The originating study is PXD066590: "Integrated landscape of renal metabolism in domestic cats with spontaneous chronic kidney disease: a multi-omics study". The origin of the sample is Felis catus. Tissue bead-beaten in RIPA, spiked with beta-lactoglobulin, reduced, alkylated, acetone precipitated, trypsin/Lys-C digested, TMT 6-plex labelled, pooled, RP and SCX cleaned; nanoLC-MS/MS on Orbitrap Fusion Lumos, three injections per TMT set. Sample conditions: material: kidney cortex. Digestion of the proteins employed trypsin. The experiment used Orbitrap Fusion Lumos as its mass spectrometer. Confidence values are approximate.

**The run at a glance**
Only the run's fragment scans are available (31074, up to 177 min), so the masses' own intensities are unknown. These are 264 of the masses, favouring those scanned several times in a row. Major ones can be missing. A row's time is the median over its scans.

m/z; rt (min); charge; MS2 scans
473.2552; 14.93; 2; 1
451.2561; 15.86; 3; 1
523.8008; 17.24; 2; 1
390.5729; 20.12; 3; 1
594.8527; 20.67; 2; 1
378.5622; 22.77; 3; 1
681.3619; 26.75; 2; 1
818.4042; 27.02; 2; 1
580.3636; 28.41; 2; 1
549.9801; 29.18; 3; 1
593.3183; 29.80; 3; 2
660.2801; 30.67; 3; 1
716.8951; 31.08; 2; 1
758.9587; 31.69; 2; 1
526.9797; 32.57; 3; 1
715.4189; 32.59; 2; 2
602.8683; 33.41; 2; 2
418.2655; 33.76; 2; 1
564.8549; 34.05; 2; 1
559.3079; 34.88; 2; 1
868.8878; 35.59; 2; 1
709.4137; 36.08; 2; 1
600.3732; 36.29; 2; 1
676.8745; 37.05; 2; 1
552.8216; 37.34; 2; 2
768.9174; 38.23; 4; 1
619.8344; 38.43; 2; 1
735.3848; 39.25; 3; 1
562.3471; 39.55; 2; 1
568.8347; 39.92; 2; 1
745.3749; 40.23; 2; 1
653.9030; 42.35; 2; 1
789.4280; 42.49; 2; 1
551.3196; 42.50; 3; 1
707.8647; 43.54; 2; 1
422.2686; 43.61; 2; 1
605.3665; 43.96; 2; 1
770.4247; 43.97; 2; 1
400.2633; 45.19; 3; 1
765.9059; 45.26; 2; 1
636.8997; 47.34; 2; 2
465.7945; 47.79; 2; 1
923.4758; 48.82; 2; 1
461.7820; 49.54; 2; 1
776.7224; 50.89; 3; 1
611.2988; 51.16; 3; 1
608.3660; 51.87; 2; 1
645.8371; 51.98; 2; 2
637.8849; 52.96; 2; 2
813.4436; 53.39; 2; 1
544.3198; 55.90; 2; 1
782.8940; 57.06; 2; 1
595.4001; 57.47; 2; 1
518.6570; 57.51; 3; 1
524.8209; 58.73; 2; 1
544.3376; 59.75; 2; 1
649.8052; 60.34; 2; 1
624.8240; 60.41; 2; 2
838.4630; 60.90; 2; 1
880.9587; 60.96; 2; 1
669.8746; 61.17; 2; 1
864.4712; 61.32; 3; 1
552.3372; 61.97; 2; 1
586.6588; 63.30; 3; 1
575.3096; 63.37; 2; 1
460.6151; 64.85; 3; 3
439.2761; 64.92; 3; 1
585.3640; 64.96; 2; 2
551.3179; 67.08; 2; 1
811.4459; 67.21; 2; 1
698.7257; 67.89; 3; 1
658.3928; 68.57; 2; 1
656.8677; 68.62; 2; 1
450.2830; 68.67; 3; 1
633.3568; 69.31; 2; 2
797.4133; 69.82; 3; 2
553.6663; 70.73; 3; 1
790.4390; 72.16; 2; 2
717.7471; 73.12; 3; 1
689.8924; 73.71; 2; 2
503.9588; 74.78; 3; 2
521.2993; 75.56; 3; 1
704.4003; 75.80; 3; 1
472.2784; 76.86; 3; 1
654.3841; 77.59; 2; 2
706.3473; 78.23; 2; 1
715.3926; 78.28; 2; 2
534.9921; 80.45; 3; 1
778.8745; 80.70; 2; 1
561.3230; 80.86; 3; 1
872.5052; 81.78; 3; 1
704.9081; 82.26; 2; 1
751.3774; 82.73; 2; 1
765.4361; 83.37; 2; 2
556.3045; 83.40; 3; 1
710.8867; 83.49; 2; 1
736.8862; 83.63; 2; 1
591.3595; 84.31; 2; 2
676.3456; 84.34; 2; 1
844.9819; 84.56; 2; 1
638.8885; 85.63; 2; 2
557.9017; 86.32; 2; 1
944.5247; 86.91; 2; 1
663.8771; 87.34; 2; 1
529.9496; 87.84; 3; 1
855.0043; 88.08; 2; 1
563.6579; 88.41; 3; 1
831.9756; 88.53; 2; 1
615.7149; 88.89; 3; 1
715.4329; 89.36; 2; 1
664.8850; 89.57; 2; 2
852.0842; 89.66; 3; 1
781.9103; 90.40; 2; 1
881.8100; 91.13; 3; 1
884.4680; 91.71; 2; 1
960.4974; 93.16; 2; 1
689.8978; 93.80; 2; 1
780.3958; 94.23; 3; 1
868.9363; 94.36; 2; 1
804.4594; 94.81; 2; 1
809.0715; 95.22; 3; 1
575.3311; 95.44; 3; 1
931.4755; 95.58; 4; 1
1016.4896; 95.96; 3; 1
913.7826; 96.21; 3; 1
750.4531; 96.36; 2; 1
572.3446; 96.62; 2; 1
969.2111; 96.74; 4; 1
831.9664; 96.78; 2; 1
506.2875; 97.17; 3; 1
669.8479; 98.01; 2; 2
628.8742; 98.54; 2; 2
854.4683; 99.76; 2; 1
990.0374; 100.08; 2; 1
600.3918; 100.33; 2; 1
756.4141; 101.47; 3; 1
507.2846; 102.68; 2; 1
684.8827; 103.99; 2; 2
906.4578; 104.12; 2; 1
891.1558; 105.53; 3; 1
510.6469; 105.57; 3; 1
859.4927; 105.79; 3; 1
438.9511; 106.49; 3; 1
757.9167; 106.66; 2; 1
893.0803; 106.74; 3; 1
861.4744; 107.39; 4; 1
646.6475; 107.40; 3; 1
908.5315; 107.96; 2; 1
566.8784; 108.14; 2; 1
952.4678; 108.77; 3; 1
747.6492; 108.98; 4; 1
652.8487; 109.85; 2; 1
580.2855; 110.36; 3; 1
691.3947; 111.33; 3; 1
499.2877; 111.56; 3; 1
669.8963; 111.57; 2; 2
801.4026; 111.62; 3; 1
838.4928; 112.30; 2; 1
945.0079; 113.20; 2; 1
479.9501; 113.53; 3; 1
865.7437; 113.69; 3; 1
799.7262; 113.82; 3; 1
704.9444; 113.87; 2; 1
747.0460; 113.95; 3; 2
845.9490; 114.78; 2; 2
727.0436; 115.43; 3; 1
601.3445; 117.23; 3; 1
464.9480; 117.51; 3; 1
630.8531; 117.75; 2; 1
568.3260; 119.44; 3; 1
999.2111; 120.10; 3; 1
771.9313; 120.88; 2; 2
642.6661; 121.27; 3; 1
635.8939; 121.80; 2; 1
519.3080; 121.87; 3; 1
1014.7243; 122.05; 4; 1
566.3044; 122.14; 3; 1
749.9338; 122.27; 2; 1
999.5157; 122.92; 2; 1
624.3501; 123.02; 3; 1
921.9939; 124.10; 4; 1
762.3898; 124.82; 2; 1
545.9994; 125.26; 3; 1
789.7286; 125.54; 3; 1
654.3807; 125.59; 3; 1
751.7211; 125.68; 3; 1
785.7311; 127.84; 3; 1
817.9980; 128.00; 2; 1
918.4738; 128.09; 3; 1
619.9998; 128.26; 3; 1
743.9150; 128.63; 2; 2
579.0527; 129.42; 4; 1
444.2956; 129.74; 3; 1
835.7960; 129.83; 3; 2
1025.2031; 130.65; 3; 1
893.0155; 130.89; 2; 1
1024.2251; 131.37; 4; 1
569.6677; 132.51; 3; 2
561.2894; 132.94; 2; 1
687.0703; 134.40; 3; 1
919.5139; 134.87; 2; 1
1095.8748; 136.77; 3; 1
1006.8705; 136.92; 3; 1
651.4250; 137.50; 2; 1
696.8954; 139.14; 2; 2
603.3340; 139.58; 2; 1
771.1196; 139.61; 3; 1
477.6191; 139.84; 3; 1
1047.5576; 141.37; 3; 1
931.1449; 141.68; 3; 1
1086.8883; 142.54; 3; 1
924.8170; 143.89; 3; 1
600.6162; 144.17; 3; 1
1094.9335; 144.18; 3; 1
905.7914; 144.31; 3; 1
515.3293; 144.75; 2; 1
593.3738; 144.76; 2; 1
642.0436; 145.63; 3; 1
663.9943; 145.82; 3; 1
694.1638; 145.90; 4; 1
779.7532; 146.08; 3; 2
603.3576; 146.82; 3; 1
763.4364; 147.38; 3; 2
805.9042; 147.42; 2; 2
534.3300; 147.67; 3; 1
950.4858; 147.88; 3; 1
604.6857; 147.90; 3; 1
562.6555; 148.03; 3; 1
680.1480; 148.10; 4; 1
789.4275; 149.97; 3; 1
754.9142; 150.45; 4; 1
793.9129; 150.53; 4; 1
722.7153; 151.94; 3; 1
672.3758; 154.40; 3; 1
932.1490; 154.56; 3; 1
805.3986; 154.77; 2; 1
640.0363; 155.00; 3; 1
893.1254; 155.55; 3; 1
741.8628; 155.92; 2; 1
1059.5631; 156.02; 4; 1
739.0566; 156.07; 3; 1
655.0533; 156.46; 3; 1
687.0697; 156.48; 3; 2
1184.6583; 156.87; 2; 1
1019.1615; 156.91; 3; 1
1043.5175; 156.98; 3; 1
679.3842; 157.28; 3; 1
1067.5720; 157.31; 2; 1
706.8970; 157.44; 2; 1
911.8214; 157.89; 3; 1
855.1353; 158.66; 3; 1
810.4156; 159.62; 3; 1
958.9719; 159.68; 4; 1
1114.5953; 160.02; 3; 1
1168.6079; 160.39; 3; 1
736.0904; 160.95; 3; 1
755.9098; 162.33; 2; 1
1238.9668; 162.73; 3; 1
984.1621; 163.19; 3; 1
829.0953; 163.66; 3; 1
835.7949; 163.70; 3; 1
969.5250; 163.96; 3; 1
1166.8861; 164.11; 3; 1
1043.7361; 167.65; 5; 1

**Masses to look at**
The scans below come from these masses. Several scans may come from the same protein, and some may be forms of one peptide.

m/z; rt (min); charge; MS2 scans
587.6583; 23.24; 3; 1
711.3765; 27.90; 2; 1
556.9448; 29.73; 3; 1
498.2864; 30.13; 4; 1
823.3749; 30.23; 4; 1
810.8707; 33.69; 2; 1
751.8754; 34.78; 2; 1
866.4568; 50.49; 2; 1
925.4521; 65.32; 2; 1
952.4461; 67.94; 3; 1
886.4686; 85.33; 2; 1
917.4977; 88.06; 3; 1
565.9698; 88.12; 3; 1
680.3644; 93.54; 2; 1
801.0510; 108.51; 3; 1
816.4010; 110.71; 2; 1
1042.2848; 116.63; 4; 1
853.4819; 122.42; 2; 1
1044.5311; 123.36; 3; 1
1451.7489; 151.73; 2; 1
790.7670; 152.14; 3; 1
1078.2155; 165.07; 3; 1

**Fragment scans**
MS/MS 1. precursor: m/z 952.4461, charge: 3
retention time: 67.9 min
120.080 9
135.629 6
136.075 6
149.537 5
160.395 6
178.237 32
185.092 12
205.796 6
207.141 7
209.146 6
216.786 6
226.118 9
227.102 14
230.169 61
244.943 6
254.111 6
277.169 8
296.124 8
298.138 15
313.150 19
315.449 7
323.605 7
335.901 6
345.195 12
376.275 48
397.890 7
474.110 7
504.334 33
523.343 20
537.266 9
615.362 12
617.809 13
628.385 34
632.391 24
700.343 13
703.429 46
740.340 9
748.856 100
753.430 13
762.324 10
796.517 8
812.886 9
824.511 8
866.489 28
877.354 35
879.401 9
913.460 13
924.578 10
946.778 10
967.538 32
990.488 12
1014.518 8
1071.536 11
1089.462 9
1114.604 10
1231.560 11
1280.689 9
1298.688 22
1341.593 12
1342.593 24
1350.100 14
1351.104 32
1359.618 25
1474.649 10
Possible sequences:
* [+229.1629]-DQEC[+57.0215]DK[+229.1629]FN[+0.9840]QC[+57.0215]GTC[+57.0215]TEFK[+229.1629] (prob. 0.99)
Peak identities: 120.080 -> imm F, 230.169 -> cleaved tag, 345.195 -> b1, 376.275 -> y1, 523.343 -> y2, 617.809 -> b6^2, 740.340 -> b8-NH3^2, 748.856 -> b8^2, 753.430 -> y4, 762.324 -> b4, 812.886 -> b9^2, 877.354 -> b5, 913.460 -> y5, 1014.518 -> y6, 1071.536 -> y7, 1231.560 -> y8, 1342.593 -> y9-NH3, 1359.618 -> y9, 1474.649 -> y10

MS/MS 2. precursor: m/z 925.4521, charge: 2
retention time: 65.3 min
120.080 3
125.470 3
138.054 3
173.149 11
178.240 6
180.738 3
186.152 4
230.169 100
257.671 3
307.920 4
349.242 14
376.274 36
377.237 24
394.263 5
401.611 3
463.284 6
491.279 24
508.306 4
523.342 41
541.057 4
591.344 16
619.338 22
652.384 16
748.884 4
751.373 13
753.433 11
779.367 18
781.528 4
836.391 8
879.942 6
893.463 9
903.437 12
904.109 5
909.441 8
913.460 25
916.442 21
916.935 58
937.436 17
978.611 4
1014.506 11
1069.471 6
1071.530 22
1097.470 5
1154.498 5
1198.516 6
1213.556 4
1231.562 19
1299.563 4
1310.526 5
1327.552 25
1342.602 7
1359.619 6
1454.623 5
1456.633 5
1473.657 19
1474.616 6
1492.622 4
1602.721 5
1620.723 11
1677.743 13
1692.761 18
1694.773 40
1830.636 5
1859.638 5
Against scan 1, this peptide measures about 1005.43 Da lighter. The peaks in common include that scan's y1, y2, y4, y5, y6, y7, y8 and y9.
Possible sequences:
* [+229.1629]-FNQC[+57.0215]GTC[+57.0215]TEFK[+229.1629] (prob. 0.99)
Peak identities: 120.080 -> imm F, 230.169 -> cleaved tag, 349.242 -> a1, 376.274 -> y1, 377.237 -> b1, 463.284 -> a2, 491.279 -> b2, 523.342 -> y2, 591.344 -> a3, 619.338 -> b3, 652.384 -> y3, 751.373 -> a4, 753.433 -> y4, 779.367 -> b4, 836.391 -> b5, 909.441 -> a6, 913.460 -> y5, 916.442 -> precursor-H2O^2, 916.935 -> precursor-NH3^2, 937.436 -> b6, 1014.506 -> y6, 1069.471 -> a7, 1071.530 -> y7, 1097.470 -> b7, 1198.516 -> b8, 1213.556 -> y8-H2O, 1231.562 -> y8, 1299.563 -> a9, 1310.526 -> b9-NH3, 1327.552 -> b9, 1342.602 -> y9-NH3, 1359.619 -> y9, 1473.657 -> y10, 1474.616 -> b10

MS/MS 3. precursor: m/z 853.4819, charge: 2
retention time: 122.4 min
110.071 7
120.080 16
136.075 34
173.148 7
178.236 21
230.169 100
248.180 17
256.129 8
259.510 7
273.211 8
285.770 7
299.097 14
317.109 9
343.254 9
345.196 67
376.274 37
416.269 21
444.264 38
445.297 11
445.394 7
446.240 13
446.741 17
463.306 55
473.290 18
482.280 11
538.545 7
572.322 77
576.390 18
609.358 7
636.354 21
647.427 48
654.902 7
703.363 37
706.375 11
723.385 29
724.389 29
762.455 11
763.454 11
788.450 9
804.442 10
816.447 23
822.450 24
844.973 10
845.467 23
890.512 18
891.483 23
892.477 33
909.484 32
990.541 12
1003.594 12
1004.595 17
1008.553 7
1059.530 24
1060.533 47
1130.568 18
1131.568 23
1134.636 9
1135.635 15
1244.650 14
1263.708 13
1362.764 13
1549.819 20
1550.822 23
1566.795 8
Possible sequences:
* [+229.1629]-DVQMLQDAISK[+229.1629] (prob. 0.99)
Peak identities: 230.169 -> cleaved tag, 345.196 -> b1, 376.274 -> y1, 416.269 -> a2, 444.264 -> b2, 445.297 -> y2-H2O, 463.306 -> y2, 572.322 -> b3, 576.390 -> y3, 647.427 -> y4, 703.363 -> b4, 762.455 -> y5, 788.450 -> a5, 816.447 -> b5, 844.973 -> precursor-NH3^2, 890.512 -> y6, 1003.594 -> y7, 1059.530 -> b7, 1130.568 -> b8, 1131.568 -> b8 M+1, 1134.636 -> y8

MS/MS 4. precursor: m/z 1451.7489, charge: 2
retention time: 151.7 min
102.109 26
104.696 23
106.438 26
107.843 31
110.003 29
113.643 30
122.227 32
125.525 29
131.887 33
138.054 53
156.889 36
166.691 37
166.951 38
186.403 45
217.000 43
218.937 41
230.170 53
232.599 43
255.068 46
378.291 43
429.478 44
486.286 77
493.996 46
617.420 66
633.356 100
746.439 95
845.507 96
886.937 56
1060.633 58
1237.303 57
Possible sequences:
* [+229.1629]-QQFLVYC[+57.0215]EIDGSGN[+0.9840]GWTVLQK[+229.1629] picked at isotope +1 (prob. 0.70)
* none of these (prob. 0.30)
Peak identities: 230.170 -> cleaved tag, 486.286 -> b2, 617.420 -> y3, 633.356 -> b3, 746.439 -> b4, 845.507 -> b5, 1060.633 -> y7

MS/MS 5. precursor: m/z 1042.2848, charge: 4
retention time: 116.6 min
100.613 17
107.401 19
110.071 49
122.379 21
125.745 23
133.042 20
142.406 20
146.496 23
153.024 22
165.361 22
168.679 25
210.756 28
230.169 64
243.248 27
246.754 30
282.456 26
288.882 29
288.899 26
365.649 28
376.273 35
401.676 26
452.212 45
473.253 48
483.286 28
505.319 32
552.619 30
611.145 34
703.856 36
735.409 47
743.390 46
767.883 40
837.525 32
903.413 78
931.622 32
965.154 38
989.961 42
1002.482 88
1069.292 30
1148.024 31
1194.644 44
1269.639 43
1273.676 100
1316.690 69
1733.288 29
Possible sequences:
* [+229.1629]-AGDVGNC[+57.0215]VPGLHQEDEASEELK[+229.1629]VPAQEITEEK[+229.1629] (prob. 0.90)
Peak identities: 110.071 -> imm H, 133.042 -> imm C(cam), 230.169 -> cleaved tag, 376.273 -> y1, 473.253 -> b3, 505.319 -> y2, 703.856 -> b12^2, 735.409 -> y4, 743.390 -> b6, 767.883 -> b13^2, 903.413 -> b7, 965.154 -> b23^3, 989.961 -> b17^2, 1002.482 -> b8, 1194.644 -> y17^2, 1269.639 -> b11, 1273.676 -> y9, 1316.690 -> y19^2

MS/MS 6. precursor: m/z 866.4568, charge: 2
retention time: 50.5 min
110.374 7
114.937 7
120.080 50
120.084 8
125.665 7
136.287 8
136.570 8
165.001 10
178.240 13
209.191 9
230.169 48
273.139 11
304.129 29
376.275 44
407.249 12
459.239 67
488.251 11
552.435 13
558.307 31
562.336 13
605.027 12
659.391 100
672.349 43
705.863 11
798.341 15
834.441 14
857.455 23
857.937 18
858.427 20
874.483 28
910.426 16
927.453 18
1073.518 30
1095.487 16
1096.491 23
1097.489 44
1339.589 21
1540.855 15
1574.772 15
Possible sequences:
* [+229.1629]-NDVNWSQPGEK[+229.1629] (prob. 0.99)
Peak identities: 230.169 -> cleaved tag, 376.275 -> y1, 459.239 -> b2, 558.307 -> b3, 562.336 -> y3, 659.391 -> y4, 672.349 -> b4, 857.455 -> precursor-H2O^2, 857.937 -> precursor-NH3^2, 858.427 -> b5, 874.483 -> y6, 927.453 -> b6-H2O, 1073.518 -> b7

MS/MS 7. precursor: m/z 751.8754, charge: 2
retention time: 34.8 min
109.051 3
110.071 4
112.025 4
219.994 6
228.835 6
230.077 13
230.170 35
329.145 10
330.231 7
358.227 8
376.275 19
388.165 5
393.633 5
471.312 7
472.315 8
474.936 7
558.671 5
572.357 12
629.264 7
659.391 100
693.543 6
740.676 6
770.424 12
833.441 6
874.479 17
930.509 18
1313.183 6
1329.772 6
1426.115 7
Compared with scan 6, this peptide measures about 229.16 Da lighter. Recurring here: scan 6's y1, y4 and y6. Moved by the same mass: that scan's b2 to 230.077, b3 to 329.145, b5 to 629.264.
Possible sequences:
* NDVNWSQPGEK[+229.1629] (prob. 0.99)
Peak identities: 230.077 -> b2, 230.170 -> cleaved tag, 329.145 -> b3, 376.275 -> y1, 629.264 -> b5, 659.391 -> y4, 770.424 -> y5-NH3, 874.479 -> y6

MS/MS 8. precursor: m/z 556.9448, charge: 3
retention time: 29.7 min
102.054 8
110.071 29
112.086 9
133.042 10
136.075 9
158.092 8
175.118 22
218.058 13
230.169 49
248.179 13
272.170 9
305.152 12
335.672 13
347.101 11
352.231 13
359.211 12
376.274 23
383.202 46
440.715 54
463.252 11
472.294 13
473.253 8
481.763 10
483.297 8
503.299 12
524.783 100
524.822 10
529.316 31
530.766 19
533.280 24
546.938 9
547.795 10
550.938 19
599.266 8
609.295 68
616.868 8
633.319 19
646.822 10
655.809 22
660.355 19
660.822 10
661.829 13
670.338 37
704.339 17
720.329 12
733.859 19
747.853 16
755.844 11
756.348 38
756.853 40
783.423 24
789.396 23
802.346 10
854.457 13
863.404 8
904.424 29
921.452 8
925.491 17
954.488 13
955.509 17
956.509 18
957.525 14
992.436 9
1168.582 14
Possible sequences:
* [+229.1629]-ELGMEDRPYSSR (prob. 0.99)
Peak identities: 102.054 -> imm E, 112.086 -> imm R-NH3, 136.075 -> imm Y, 158.092 -> y1-NH3, 175.118 -> y1, 230.169 -> cleaved tag, 305.152 -> y5^2, 359.211 -> b1, 383.202 -> y6^2, 440.715 -> y7^2, 472.294 -> b2, 529.316 -> b3, 530.766 -> b7^2, 550.938 -> precursor-H2O^3, 599.266 -> y10^2, 609.295 -> y5, 655.809 -> y11^2, 660.355 -> b4, 660.822 -> b9^2, 704.339 -> b10^2, 747.853 -> b11^2, 789.396 -> b5, 863.404 -> y7-NH3, 904.424 -> b6, 992.436 -> y8-NH3

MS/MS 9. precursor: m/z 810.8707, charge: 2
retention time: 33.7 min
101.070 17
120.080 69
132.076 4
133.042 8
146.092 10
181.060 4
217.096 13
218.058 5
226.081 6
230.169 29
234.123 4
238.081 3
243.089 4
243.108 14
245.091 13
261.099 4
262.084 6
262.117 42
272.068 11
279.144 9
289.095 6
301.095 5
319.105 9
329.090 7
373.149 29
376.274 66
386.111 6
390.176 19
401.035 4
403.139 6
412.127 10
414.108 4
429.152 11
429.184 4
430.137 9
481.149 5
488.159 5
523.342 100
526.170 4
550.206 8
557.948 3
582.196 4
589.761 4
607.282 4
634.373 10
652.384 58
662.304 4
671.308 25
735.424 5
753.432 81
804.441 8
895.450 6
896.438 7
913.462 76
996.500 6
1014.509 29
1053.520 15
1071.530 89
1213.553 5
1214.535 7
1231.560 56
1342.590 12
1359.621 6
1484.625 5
Compared with scan 2, the neutral mass is about 229.16 Da lighter. Shared peaks include scan 2's y2, y3, y4, y5, y6, y7, y8 and y9. Moved by the same mass: that scan's b2 to 262.117, b3 to 390.176, b4 to 550.206.
Possible sequences:
* FNQC[+57.0215]GTC[+57.0215]TEFK[+229.1629] (prob. 0.99)
Peak identities: 101.070 -> imm Q, 120.080 -> imm F, 133.042 -> imm C(cam), 218.058 -> internal C[+57.0215]G, 230.169 -> cleaved tag, 234.123 -> a2, 243.108 -> internal NQ, 245.091 -> b2-NH3, 261.099 -> internal QC[+57.0215]-CO, 262.084 -> internal TC[+57.0215], 262.117 -> b2, 289.095 -> internal QC[+57.0215], 301.095 -> internal C[+57.0215]GT-H2O, 319.105 -> internal C[+57.0215]GT, 373.149 -> b3-NH3, 376.274 -> y1, 390.176 -> b3, 403.139 -> internal NQC[+57.0215], 523.342 -> y2, 550.206 -> b4, 607.282 -> y8-H2O^2, 634.373 -> y3-H2O, 652.384 -> y3, 671.308 -> y9-H2O^2, 735.424 -> y4-H2O, 753.432 -> y4, 895.450 -> y5-H2O, 896.438 -> y5-NH3, 913.462 -> y5, 996.500 -> y6-H2O, 1014.509 -> y6, 1053.520 -> y7-H2O, 1071.530 -> y7, 1213.553 -> y8-H2O, 1214.535 -> y8-NH3, 1231.560 -> y8, 1342.590 -> y9-NH3, 1359.621 -> y9

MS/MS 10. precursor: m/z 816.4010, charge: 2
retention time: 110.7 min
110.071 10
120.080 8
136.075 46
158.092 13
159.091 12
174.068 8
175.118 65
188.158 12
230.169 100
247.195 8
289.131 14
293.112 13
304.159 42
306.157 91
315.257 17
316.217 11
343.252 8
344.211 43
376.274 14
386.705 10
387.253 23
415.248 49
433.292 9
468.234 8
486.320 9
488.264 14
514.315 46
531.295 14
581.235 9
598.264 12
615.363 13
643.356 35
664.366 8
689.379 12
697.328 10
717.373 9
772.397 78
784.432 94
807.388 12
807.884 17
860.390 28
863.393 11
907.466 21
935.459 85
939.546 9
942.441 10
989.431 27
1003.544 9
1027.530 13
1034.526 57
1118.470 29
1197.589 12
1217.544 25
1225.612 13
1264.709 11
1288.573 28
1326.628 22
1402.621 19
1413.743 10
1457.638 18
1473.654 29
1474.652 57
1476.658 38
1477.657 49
Possible sequences:
* [+229.1629]-NAVEEYVYEMR (prob. 0.99)
Peak identities: 136.075 -> imm Y, 158.092 -> y1-NH3, 175.118 -> y1, 230.169 -> cleaved tag, 289.131 -> y2-NH3, 293.112 -> internal EY, 306.157 -> y2, 316.217 -> a1, 344.211 -> b1, 387.253 -> a2, 415.248 -> b2, 486.320 -> a3, 514.315 -> b3, 581.235 -> y4-NH3, 598.264 -> y4, 615.363 -> a4, 643.356 -> b4, 697.328 -> y5, 772.397 -> b5, 807.388 -> precursor-H2O^2, 807.884 -> precursor-NH3^2, 860.390 -> y6, 907.466 -> a6, 935.459 -> b6, 989.431 -> y7, 1034.526 -> b7, 1118.470 -> y8, 1197.589 -> b8, 1217.544 -> y9, 1288.573 -> y10, 1326.628 -> b9

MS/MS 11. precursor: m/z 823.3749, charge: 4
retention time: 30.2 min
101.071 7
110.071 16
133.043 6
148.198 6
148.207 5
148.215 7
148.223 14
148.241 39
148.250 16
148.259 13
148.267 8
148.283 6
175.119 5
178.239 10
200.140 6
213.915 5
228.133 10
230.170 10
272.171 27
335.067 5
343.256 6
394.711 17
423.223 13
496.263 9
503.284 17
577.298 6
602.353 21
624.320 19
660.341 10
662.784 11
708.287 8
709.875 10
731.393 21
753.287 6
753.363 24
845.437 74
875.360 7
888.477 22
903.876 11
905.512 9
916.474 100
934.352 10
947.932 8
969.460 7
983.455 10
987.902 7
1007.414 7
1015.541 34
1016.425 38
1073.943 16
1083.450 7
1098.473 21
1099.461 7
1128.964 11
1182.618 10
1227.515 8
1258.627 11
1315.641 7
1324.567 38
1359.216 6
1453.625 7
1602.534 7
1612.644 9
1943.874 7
Possible sequences:
* [+229.1629]-LC[+57.0215]VEGGAVQN[+0.9840]GPAGHC[+57.0215]GAPEGGC[+57.0215]AEQSHPR picked at isotope +1 (prob. 0.90)
Peak identities: 101.071 -> imm Q, 110.071 -> imm H, 133.043 -> imm C(cam), 175.119 -> y1, 200.140 -> internal VQ-CO, 228.133 -> internal VQ, 230.170 -> cleaved tag, 272.171 -> y2, 343.256 -> b1, 496.263 -> y4, 503.284 -> b2, 602.353 -> b3, 624.320 -> y5, 662.784 -> y12^2, 731.393 -> b4, 753.363 -> y6, 845.437 -> b6, 875.360 -> y16^2, 888.477 -> a7, 903.876 -> y17^2, 916.474 -> b7, 947.932 -> b17^2, 983.455 -> b18^2, 1007.414 -> y20-H2O^2, 1015.541 -> b8, 1016.425 -> y20^2, 1073.943 -> y21^2, 1098.473 -> y10, 1128.964 -> y22-H2O^2, 1227.515 -> y11, 1258.627 -> b10, 1315.641 -> b11, 1324.567 -> y12, 1612.644 -> y15

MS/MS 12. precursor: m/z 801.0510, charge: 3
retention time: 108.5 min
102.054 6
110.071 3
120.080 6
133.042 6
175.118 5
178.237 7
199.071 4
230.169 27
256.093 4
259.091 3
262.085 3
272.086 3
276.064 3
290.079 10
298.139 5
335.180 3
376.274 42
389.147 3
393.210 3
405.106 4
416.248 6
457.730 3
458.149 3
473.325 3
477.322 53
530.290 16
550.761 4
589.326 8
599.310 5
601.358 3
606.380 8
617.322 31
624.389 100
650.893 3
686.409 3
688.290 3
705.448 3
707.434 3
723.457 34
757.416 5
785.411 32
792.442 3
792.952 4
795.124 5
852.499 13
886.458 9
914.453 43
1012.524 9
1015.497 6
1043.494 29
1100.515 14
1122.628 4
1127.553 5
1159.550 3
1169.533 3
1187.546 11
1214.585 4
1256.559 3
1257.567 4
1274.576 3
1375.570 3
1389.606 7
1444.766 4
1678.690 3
Possible sequences:
* [+229.1629]-WNSPAEEGSSDC[+57.0215]EVFTK[+229.1629] (prob. 0.99)
Peak identities: 102.054 -> imm E, 120.080 -> imm F, 133.042 -> imm C(cam), 230.169 -> cleaved tag, 259.091 -> internal EE, 262.085 -> internal C[+57.0215]E-CO, 276.064 -> internal DC[+57.0215], 290.079 -> internal C[+57.0215]E, 298.139 -> internal PAE, 376.274 -> y1, 389.147 -> internal C[+57.0215]EV, 405.106 -> internal DC[+57.0215]E, 416.248 -> b1, 477.322 -> y2, 530.290 -> b2, 589.326 -> a3, 599.310 -> b3-H2O, 606.380 -> y3-H2O, 617.322 -> b3, 624.389 -> y3, 705.448 -> y4-H2O, 723.457 -> y4, 757.416 -> a5, 785.411 -> b5, 852.499 -> y5, 886.458 -> a6, 914.453 -> b6, 1012.524 -> y6, 1015.497 -> a7, 1043.494 -> b7, 1100.515 -> b8, 1127.553 -> y7, 1159.550 -> a9, 1169.533 -> b9-H2O, 1187.546 -> b9, 1214.585 -> y8, 1256.559 -> b10-H2O, 1257.567 -> b10-H2O M+1, 1274.576 -> b10, 1389.606 -> b11, 1678.690 -> b13

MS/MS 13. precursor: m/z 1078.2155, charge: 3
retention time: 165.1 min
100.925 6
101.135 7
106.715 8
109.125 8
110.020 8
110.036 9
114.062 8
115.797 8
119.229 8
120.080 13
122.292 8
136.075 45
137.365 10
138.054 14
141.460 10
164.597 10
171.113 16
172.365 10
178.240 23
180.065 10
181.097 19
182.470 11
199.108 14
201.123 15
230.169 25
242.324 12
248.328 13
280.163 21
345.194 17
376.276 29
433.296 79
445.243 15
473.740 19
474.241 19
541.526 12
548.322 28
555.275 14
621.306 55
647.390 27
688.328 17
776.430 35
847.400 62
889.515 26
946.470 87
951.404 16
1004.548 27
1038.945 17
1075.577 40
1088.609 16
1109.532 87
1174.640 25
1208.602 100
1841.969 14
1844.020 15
Possible sequences:
* [+229.1629]-DEFPEVYVPTVFENYVADIEVDGK[+229.1629] (prob. 0.99)
Peak identities: 120.080 -> imm F, 136.075 -> imm Y, 171.113 -> internal VA, 181.097 -> internal PT-H2O, 199.108 -> internal PT, 201.123 -> internal TV, 230.169 -> cleaved tag, 345.194 -> b1, 376.276 -> y1, 433.296 -> y2, 445.243 -> internal PTVF, 474.241 -> b2, 548.322 -> y3, 621.306 -> b3, 647.390 -> y4, 688.328 -> internal PTVFEN, 776.430 -> y5, 847.400 -> b5, 889.515 -> y6, 946.470 -> b6, 1004.548 -> y7, 1075.577 -> y8, 1109.532 -> b7, 1174.640 -> y9, 1208.602 -> b8

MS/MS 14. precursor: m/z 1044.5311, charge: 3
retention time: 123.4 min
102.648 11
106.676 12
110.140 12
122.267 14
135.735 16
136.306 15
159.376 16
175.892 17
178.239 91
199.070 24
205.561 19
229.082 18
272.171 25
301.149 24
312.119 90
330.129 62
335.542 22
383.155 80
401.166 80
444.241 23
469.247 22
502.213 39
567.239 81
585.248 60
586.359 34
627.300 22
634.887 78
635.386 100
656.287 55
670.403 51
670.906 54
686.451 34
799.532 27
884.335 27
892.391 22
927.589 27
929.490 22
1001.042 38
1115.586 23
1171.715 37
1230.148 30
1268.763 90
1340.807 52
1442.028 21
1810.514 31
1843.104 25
Possible sequences:
* [+42.0106]-ADTATTASAAAASAANTSTDAPPFQLGK[+229.1629]PR (prob. 0.90)
Peak identities: 229.082 -> b2, 272.171 -> y2, 301.149 -> internal ASAA, 312.119 -> b3-H2O, 330.129 -> b3, 383.155 -> b4-H2O, 401.166 -> b4, 502.213 -> b5, 585.248 -> b6-H2O, 586.359 -> y8^2, 634.887 -> y9^2, 635.386 -> y9^2 M+1, 656.287 -> b7-H2O, 670.403 -> y10^2, 670.906 -> y10^2 M+1, 686.451 -> y4, 799.532 -> y5, 927.589 -> y6, 1171.715 -> y8, 1268.763 -> y9

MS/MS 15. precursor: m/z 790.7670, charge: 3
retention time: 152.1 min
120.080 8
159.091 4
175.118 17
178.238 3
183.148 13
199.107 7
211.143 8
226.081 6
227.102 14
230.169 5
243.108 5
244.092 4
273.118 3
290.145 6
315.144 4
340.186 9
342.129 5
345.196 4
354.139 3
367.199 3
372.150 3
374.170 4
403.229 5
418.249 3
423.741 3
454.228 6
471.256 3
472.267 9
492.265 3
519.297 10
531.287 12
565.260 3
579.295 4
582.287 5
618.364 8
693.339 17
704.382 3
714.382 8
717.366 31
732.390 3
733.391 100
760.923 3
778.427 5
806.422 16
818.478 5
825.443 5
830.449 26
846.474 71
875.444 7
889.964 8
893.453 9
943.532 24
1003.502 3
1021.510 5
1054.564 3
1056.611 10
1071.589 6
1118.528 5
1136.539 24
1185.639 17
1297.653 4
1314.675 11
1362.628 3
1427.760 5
Possible sequences:
* [+229.1629]-TSTVDLPIENQLLWQIDR (prob. 0.99)
Peak identities: 159.091 -> imm W, 175.118 -> y1, 183.148 -> internal LP-CO, 211.143 -> internal LP, 226.081 -> internal EN-H2O, 230.169 -> cleaved tag, 243.108 -> internal NQ, 244.092 -> internal EN, 273.118 -> y2-NH3, 290.145 -> y2, 315.144 -> internal WQ, 340.186 -> internal PIE, 354.139 -> internal ENQ-H2O, 372.150 -> internal ENQ, 403.229 -> y3, 418.249 -> b2, 454.228 -> internal PIEN, 472.267 -> y7^2, 519.297 -> b3, 531.287 -> y4, 582.287 -> internal PIENQ, 618.364 -> b4, 714.382 -> y11^2, 717.366 -> y5, 733.391 -> b5, 818.478 -> a6, 830.449 -> y6, 846.474 -> b6, 943.532 -> b7, 1054.564 -> y8-NH3, 1056.611 -> b8, 1071.589 -> y8, 1185.639 -> precursor^2, 1297.653 -> y10-NH3, 1314.675 -> y10, 1427.760 -> b11

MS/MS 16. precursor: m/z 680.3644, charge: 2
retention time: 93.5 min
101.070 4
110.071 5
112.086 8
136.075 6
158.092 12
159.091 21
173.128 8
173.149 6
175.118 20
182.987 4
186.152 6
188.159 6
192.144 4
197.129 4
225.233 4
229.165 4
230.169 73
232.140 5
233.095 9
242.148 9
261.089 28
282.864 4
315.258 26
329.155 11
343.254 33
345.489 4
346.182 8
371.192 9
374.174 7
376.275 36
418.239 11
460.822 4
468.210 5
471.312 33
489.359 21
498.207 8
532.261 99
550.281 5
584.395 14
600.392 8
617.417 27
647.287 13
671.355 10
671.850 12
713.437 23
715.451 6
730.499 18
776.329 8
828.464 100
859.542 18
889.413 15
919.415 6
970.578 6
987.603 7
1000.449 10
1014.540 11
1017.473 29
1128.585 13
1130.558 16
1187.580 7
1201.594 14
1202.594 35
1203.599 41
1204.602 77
Possible sequences:
* [+229.1629]-IQLEDWNGR (prob. 0.99)
Peak identities: 101.070 -> imm Q, 112.086 -> imm R-NH3, 158.092 -> y1-NH3, 159.091 -> imm W, 175.118 -> y1, 230.169 -> cleaved tag, 232.140 -> y2, 242.148 -> internal QL, 315.258 -> a1, 329.155 -> y3-NH3, 343.254 -> b1, 346.182 -> y3, 371.192 -> internal QLE, 471.312 -> b2, 532.261 -> y4, 584.395 -> b3, 647.287 -> y5, 671.355 -> precursor-H2O^2, 671.850 -> precursor-NH3^2, 713.437 -> b4, 776.329 -> y6, 828.464 -> b5, 889.413 -> y7, 1000.449 -> y8-NH3, 1014.540 -> b6, 1017.473 -> y8, 1128.585 -> b7

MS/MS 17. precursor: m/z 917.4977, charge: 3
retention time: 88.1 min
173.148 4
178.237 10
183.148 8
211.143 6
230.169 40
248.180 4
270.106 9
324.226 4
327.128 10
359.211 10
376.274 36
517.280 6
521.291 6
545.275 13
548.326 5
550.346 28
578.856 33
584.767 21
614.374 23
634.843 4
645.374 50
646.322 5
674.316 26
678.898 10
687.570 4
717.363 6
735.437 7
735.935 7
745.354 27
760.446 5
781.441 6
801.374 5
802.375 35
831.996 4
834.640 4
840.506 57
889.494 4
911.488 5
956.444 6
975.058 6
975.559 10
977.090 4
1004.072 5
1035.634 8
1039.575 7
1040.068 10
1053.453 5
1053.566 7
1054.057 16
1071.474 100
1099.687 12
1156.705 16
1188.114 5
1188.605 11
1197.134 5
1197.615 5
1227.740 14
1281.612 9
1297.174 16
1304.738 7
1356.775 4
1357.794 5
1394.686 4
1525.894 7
Possible sequences:
* [+229.1629]-EGEEAGPGDPLLEAGPK[+229.1629]PGDK[+229.1629] (prob. 0.99)
Peak identities: 183.148 -> internal PL-CO, 211.143 -> internal PL, 230.169 -> cleaved tag, 270.106 -> internal PGD, 324.226 -> internal PLL, 327.128 -> internal GPGD, 359.211 -> b1, 376.274 -> y1, 517.280 -> a3, 545.275 -> b3, 548.326 -> y3, 550.346 -> y6^2, 578.856 -> y7^2, 614.374 -> y8^2, 645.374 -> y4, 646.322 -> a4, 674.316 -> b4, 678.898 -> y9^2, 717.363 -> a5, 735.437 -> y10^2, 735.935 -> y10^2 M+1, 745.354 -> b5, 802.375 -> b6, 831.996 -> y12-NH3^2, 840.506 -> y12^2, 911.488 -> precursor-H2O^3, 956.444 -> b8, 975.058 -> y15^2, 975.559 -> y15^2 M+1, 1071.474 -> b9, 1099.687 -> y6, 1156.705 -> y7, 1188.114 -> b20^2, 1188.605 -> b20^2 M+1, 1227.740 -> y8, 1281.612 -> b11, 1356.775 -> y9, 1394.686 -> b12

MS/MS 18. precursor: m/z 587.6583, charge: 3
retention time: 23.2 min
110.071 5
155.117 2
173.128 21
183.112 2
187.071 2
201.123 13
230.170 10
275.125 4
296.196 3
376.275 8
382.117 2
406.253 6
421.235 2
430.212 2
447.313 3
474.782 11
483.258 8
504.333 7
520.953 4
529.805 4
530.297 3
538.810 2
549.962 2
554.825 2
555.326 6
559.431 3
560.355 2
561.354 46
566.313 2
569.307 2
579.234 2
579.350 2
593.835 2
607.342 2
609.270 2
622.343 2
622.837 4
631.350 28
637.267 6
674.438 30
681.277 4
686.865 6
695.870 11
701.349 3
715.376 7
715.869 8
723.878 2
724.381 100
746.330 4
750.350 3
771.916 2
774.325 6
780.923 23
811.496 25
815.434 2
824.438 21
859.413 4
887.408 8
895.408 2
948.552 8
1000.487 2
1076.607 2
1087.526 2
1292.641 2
Possible sequences:
* LSIGEGQQHHLGGAK[+229.1629] (prob. 0.99)
Peak identities: 110.071 -> imm H, 173.128 -> a2, 183.112 -> b2-H2O, 187.071 -> internal GE, 201.123 -> b2, 230.170 -> cleaved tag, 275.125 -> internal HH, 296.196 -> b3-H2O, 376.275 -> y1, 406.253 -> y6^2, 447.313 -> y2, 474.782 -> y7^2, 483.258 -> y12^3, 504.333 -> y3, 520.953 -> y13^3, 530.297 -> y8-NH3^2, 538.810 -> y8^2, 549.962 -> y14^3, 561.354 -> y4, 622.837 -> y10-NH3^2, 631.350 -> y10^2, 674.438 -> y5, 686.865 -> y11-H2O^2, 695.870 -> y11^2, 715.376 -> y12-H2O^2, 715.869 -> y12-NH3^2, 724.381 -> y12^2, 771.916 -> y13-H2O^2, 780.923 -> y13^2, 811.496 -> y6, 815.434 -> y14-H2O^2, 824.438 -> y14^2, 948.552 -> y7, 1076.607 -> y8, 1087.526 -> b10

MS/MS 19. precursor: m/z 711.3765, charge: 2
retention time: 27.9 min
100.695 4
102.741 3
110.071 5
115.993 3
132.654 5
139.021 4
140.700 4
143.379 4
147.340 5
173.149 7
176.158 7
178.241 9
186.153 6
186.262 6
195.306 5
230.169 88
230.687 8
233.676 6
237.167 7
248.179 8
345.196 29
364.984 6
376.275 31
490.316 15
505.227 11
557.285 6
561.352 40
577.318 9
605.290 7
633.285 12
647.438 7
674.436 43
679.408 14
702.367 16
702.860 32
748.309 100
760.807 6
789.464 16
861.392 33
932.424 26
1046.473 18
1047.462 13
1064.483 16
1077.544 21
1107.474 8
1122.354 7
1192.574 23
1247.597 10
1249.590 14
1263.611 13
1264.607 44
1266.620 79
Possible sequences:
* [+229.1629]-DC[+57.0215]QDIANK[+229.1629] (prob. 0.99)
Peak identities: 230.169 -> cleaved tag, 345.196 -> b1, 376.275 -> y1, 490.316 -> y2, 505.227 -> b2, 561.352 -> y3, 605.290 -> a3, 633.285 -> b3, 674.436 -> y4, 702.367 -> precursor-H2O^2, 702.860 -> precursor-NH3^2, 748.309 -> b4, 789.464 -> y5, 861.392 -> b5, 932.424 -> b6, 1046.473 -> b7, 1077.544 -> y7

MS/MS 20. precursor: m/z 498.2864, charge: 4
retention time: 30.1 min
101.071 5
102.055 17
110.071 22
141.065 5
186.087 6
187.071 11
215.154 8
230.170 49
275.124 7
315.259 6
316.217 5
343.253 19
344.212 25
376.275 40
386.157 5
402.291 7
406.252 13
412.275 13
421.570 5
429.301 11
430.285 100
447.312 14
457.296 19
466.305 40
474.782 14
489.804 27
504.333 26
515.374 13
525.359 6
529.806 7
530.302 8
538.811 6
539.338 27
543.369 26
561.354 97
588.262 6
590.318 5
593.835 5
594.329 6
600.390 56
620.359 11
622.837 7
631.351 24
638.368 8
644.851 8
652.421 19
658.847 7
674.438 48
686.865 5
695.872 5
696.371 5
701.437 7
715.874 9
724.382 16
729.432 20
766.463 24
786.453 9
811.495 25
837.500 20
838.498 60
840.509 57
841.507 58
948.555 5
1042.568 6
Against scan 18, this peptide measures about 229.16 Da heavier. The peaks in common include scan 18's y6, y6^2, y7, y7^2, y8^2, y10^2, y11^2 and y12^2. Moved by the same mass: that scan's b2 to 430.285.
Possible sequences:
* [+229.1629]-LSIGEGQQHHLGGAK[+229.1629] (prob. 0.99)
Peak identities: 101.071 -> imm Q, 102.055 -> imm E, 110.071 -> imm H, 186.087 -> internal GQ, 187.071 -> internal GE, 230.170 -> cleaved tag, 275.124 -> internal HH, 315.259 -> a1, 343.253 -> b1, 376.275 -> y1, 402.291 -> a2, 406.252 -> y6^2, 412.275 -> b2-H2O, 429.301 -> y2-H2O, 430.285 -> b2, 447.312 -> y2, 474.782 -> y7^2, 504.333 -> y3, 515.374 -> a3, 525.359 -> b3-H2O, 530.302 -> y8-NH3^2, 538.811 -> y8^2, 543.369 -> b3, 561.354 -> y4, 590.318 -> b9^2, 594.329 -> y9-NH3^2, 600.390 -> b4, 622.837 -> y10-NH3^2, 631.351 -> y10^2, 658.847 -> b10^2, 674.438 -> y5, 686.865 -> y11-H2O^2, 695.872 -> y11^2, 696.371 -> y11^2 M+1, 701.437 -> a5, 715.874 -> y12-NH3^2, 724.382 -> y12^2, 729.432 -> b5, 786.453 -> b6, 811.495 -> y6, 948.555 -> y7, 1042.568 -> b8

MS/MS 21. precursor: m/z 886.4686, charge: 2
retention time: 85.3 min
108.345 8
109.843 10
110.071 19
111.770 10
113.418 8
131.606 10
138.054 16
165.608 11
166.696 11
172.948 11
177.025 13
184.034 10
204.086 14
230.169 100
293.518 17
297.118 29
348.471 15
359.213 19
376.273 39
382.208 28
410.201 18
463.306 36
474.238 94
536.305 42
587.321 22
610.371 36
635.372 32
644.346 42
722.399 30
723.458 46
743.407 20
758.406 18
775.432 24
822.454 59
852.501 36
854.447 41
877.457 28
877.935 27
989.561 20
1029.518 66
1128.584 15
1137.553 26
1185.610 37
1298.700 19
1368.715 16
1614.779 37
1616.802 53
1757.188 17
Possible sequences:
* [+229.1629]-EDIGVGSYSVC[+57.0215]K[+229.1629] (prob. 0.99)
Peak identities: 230.169 -> cleaved tag, 359.213 -> b1, 376.273 -> y1, 474.238 -> b2, 536.305 -> y2, 587.321 -> b3, 635.372 -> y3, 644.346 -> b4, 722.399 -> y4, 743.407 -> b5, 877.457 -> precursor-H2O^2, 1029.518 -> y7, 1128.584 -> y8, 1137.553 -> b9, 1185.610 -> y9, 1298.700 -> y10

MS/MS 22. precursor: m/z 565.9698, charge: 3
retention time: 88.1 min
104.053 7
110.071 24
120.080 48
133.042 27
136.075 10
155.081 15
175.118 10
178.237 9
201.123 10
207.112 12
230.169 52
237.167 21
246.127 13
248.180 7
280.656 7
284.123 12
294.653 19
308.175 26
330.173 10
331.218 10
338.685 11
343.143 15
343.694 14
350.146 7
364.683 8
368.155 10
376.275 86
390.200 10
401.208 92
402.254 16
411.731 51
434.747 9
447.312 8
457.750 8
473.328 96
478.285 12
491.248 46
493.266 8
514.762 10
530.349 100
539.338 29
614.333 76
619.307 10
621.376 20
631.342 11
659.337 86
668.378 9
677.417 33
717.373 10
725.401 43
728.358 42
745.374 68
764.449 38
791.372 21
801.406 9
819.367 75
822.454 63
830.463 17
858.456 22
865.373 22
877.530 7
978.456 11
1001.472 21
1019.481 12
Possible sequences:
* [+229.1629]-C[+57.0215]TPAC[+57.0215]ISFGPK[+229.1629] (prob. 0.99)
Peak identities: 120.080 -> imm F, 133.042 -> imm C(cam), 230.169 -> cleaved tag, 237.167 -> y2^2, 376.275 -> y1, 390.200 -> b1, 473.328 -> y2, 491.248 -> b2, 530.349 -> y3, 631.342 -> a4, 659.337 -> b4, 677.417 -> y4, 764.449 -> y5, 791.372 -> a5, 819.367 -> b5, 877.530 -> y6, 1001.472 -> b7-H2O, 1019.481 -> b7

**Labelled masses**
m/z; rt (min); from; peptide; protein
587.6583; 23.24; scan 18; LSIGEGQQHHLGGAK[+229.1629]; FGG
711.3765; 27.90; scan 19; [+229.1629]-DC[+57.0215]QDIANK[+229.1629]; FGG
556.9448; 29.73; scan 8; [+229.1629]-ELGMEDRPYSSR; ADPRS
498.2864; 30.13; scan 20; [+229.1629]-LSIGEGQQHHLGGAK[+229.1629]; FGG
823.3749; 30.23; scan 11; [+229.1629]-LC[+57.0215]VEGGAVQN[+0.9840]GPAGHC[+57.0215]GAPEGGC[+57.0215]AEQSHPR picked at isotope +1; RFTN1
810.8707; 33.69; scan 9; FNQC[+57.0215]GTC[+57.0215]TEFK[+229.1629]; CTSZ
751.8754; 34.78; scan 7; NDVNWSQPGEK[+229.1629]; PICALM
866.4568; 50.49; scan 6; [+229.1629]-NDVNWSQPGEK[+229.1629]; PICALM
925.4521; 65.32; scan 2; [+229.1629]-FNQC[+57.0215]GTC[+57.0215]TEFK[+229.1629]; CTSZ
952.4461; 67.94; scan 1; [+229.1629]-DQEC[+57.0215]DK[+229.1629]FN[+0.9840]QC[+57.0215]GTC[+57.0215]TEFK[+229.1629]; CTSZ
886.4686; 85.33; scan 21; [+229.1629]-EDIGVGSYSVC[+57.0215]K[+229.1629]; EIF1AX
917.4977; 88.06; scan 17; [+229.1629]-EGEEAGPGDPLLEAGPK[+229.1629]PGDK[+229.1629]; CDC37
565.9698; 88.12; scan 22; [+229.1629]-C[+57.0215]TPAC[+57.0215]ISFGPK[+229.1629]; HSPA4
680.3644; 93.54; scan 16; [+229.1629]-IQLEDWNGR; FGG
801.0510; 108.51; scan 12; [+229.1629]-WNSPAEEGSSDC[+57.0215]EVFTK[+229.1629]; HSPA4
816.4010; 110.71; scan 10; [+229.1629]-NAVEEYVYEMR; HSPA4
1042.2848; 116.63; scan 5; [+229.1629]-AGDVGNC[+57.0215]VPGLHQEDEASEELK[+229.1629]VPAQEITEEK[+229.1629]; RFTN1
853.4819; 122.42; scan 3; [+229.1629]-DVQMLQDAISK[+229.1629]; CDC37
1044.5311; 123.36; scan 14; [+42.0106]-ADTATTASAAAASAANTSTDAPPFQLGK[+229.1629]PR; SFXN5
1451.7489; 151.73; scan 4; [+229.1629]-QQFLVYC[+57.0215]EIDGSGN[+0.9840]GWTVLQK[+229.1629] picked at isotope +1 (uncertain); FGG, if the peptide is right
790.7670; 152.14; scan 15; [+229.1629]-TSTVDLPIENQLLWQIDR; HSPA4
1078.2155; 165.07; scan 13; [+229.1629]-DEFPEVYVPTVFENYVADIEVDGK[+229.1629]; RHOB

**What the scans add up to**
- Scans 1, 2 and 9: 2 peptides of cathepsin X (CTSZ, A0ABI7WAH0). These scans cover residues 216-232 of its 358 residues.
- Scans 3 and 17: 2 peptides of Hsp90 co-chaperone Cdc37 (CDC37, A0ABI8AJE7). These scans cover residues 373-383 and 413-433 of its 438 residues.
- Scans 5 and 11: 2 peptides of Raftlin, lipid raft linker 1 (RFTN1, A0ABI7YM21). These scans cover residues 477-538 of its 559 residues.
- Scans 10, 12, 15 and 22: 4 peptides of Heat shock 70 kDa protein 4 (HSPA4, A0ABI7ZTF3). These scans cover residues 34-44, 424-440, 592-609 and 637-647 of its 858 residues.
- Scans 16, 18, 19 and 20: 3 peptides of Fibrinogen C-terminal domain-containing protein (FGG, A0ABI7YZQ5). These scans cover residues 189-196, 285-293 and 429-443 of its 448 residues. Scan 4 may belong here too.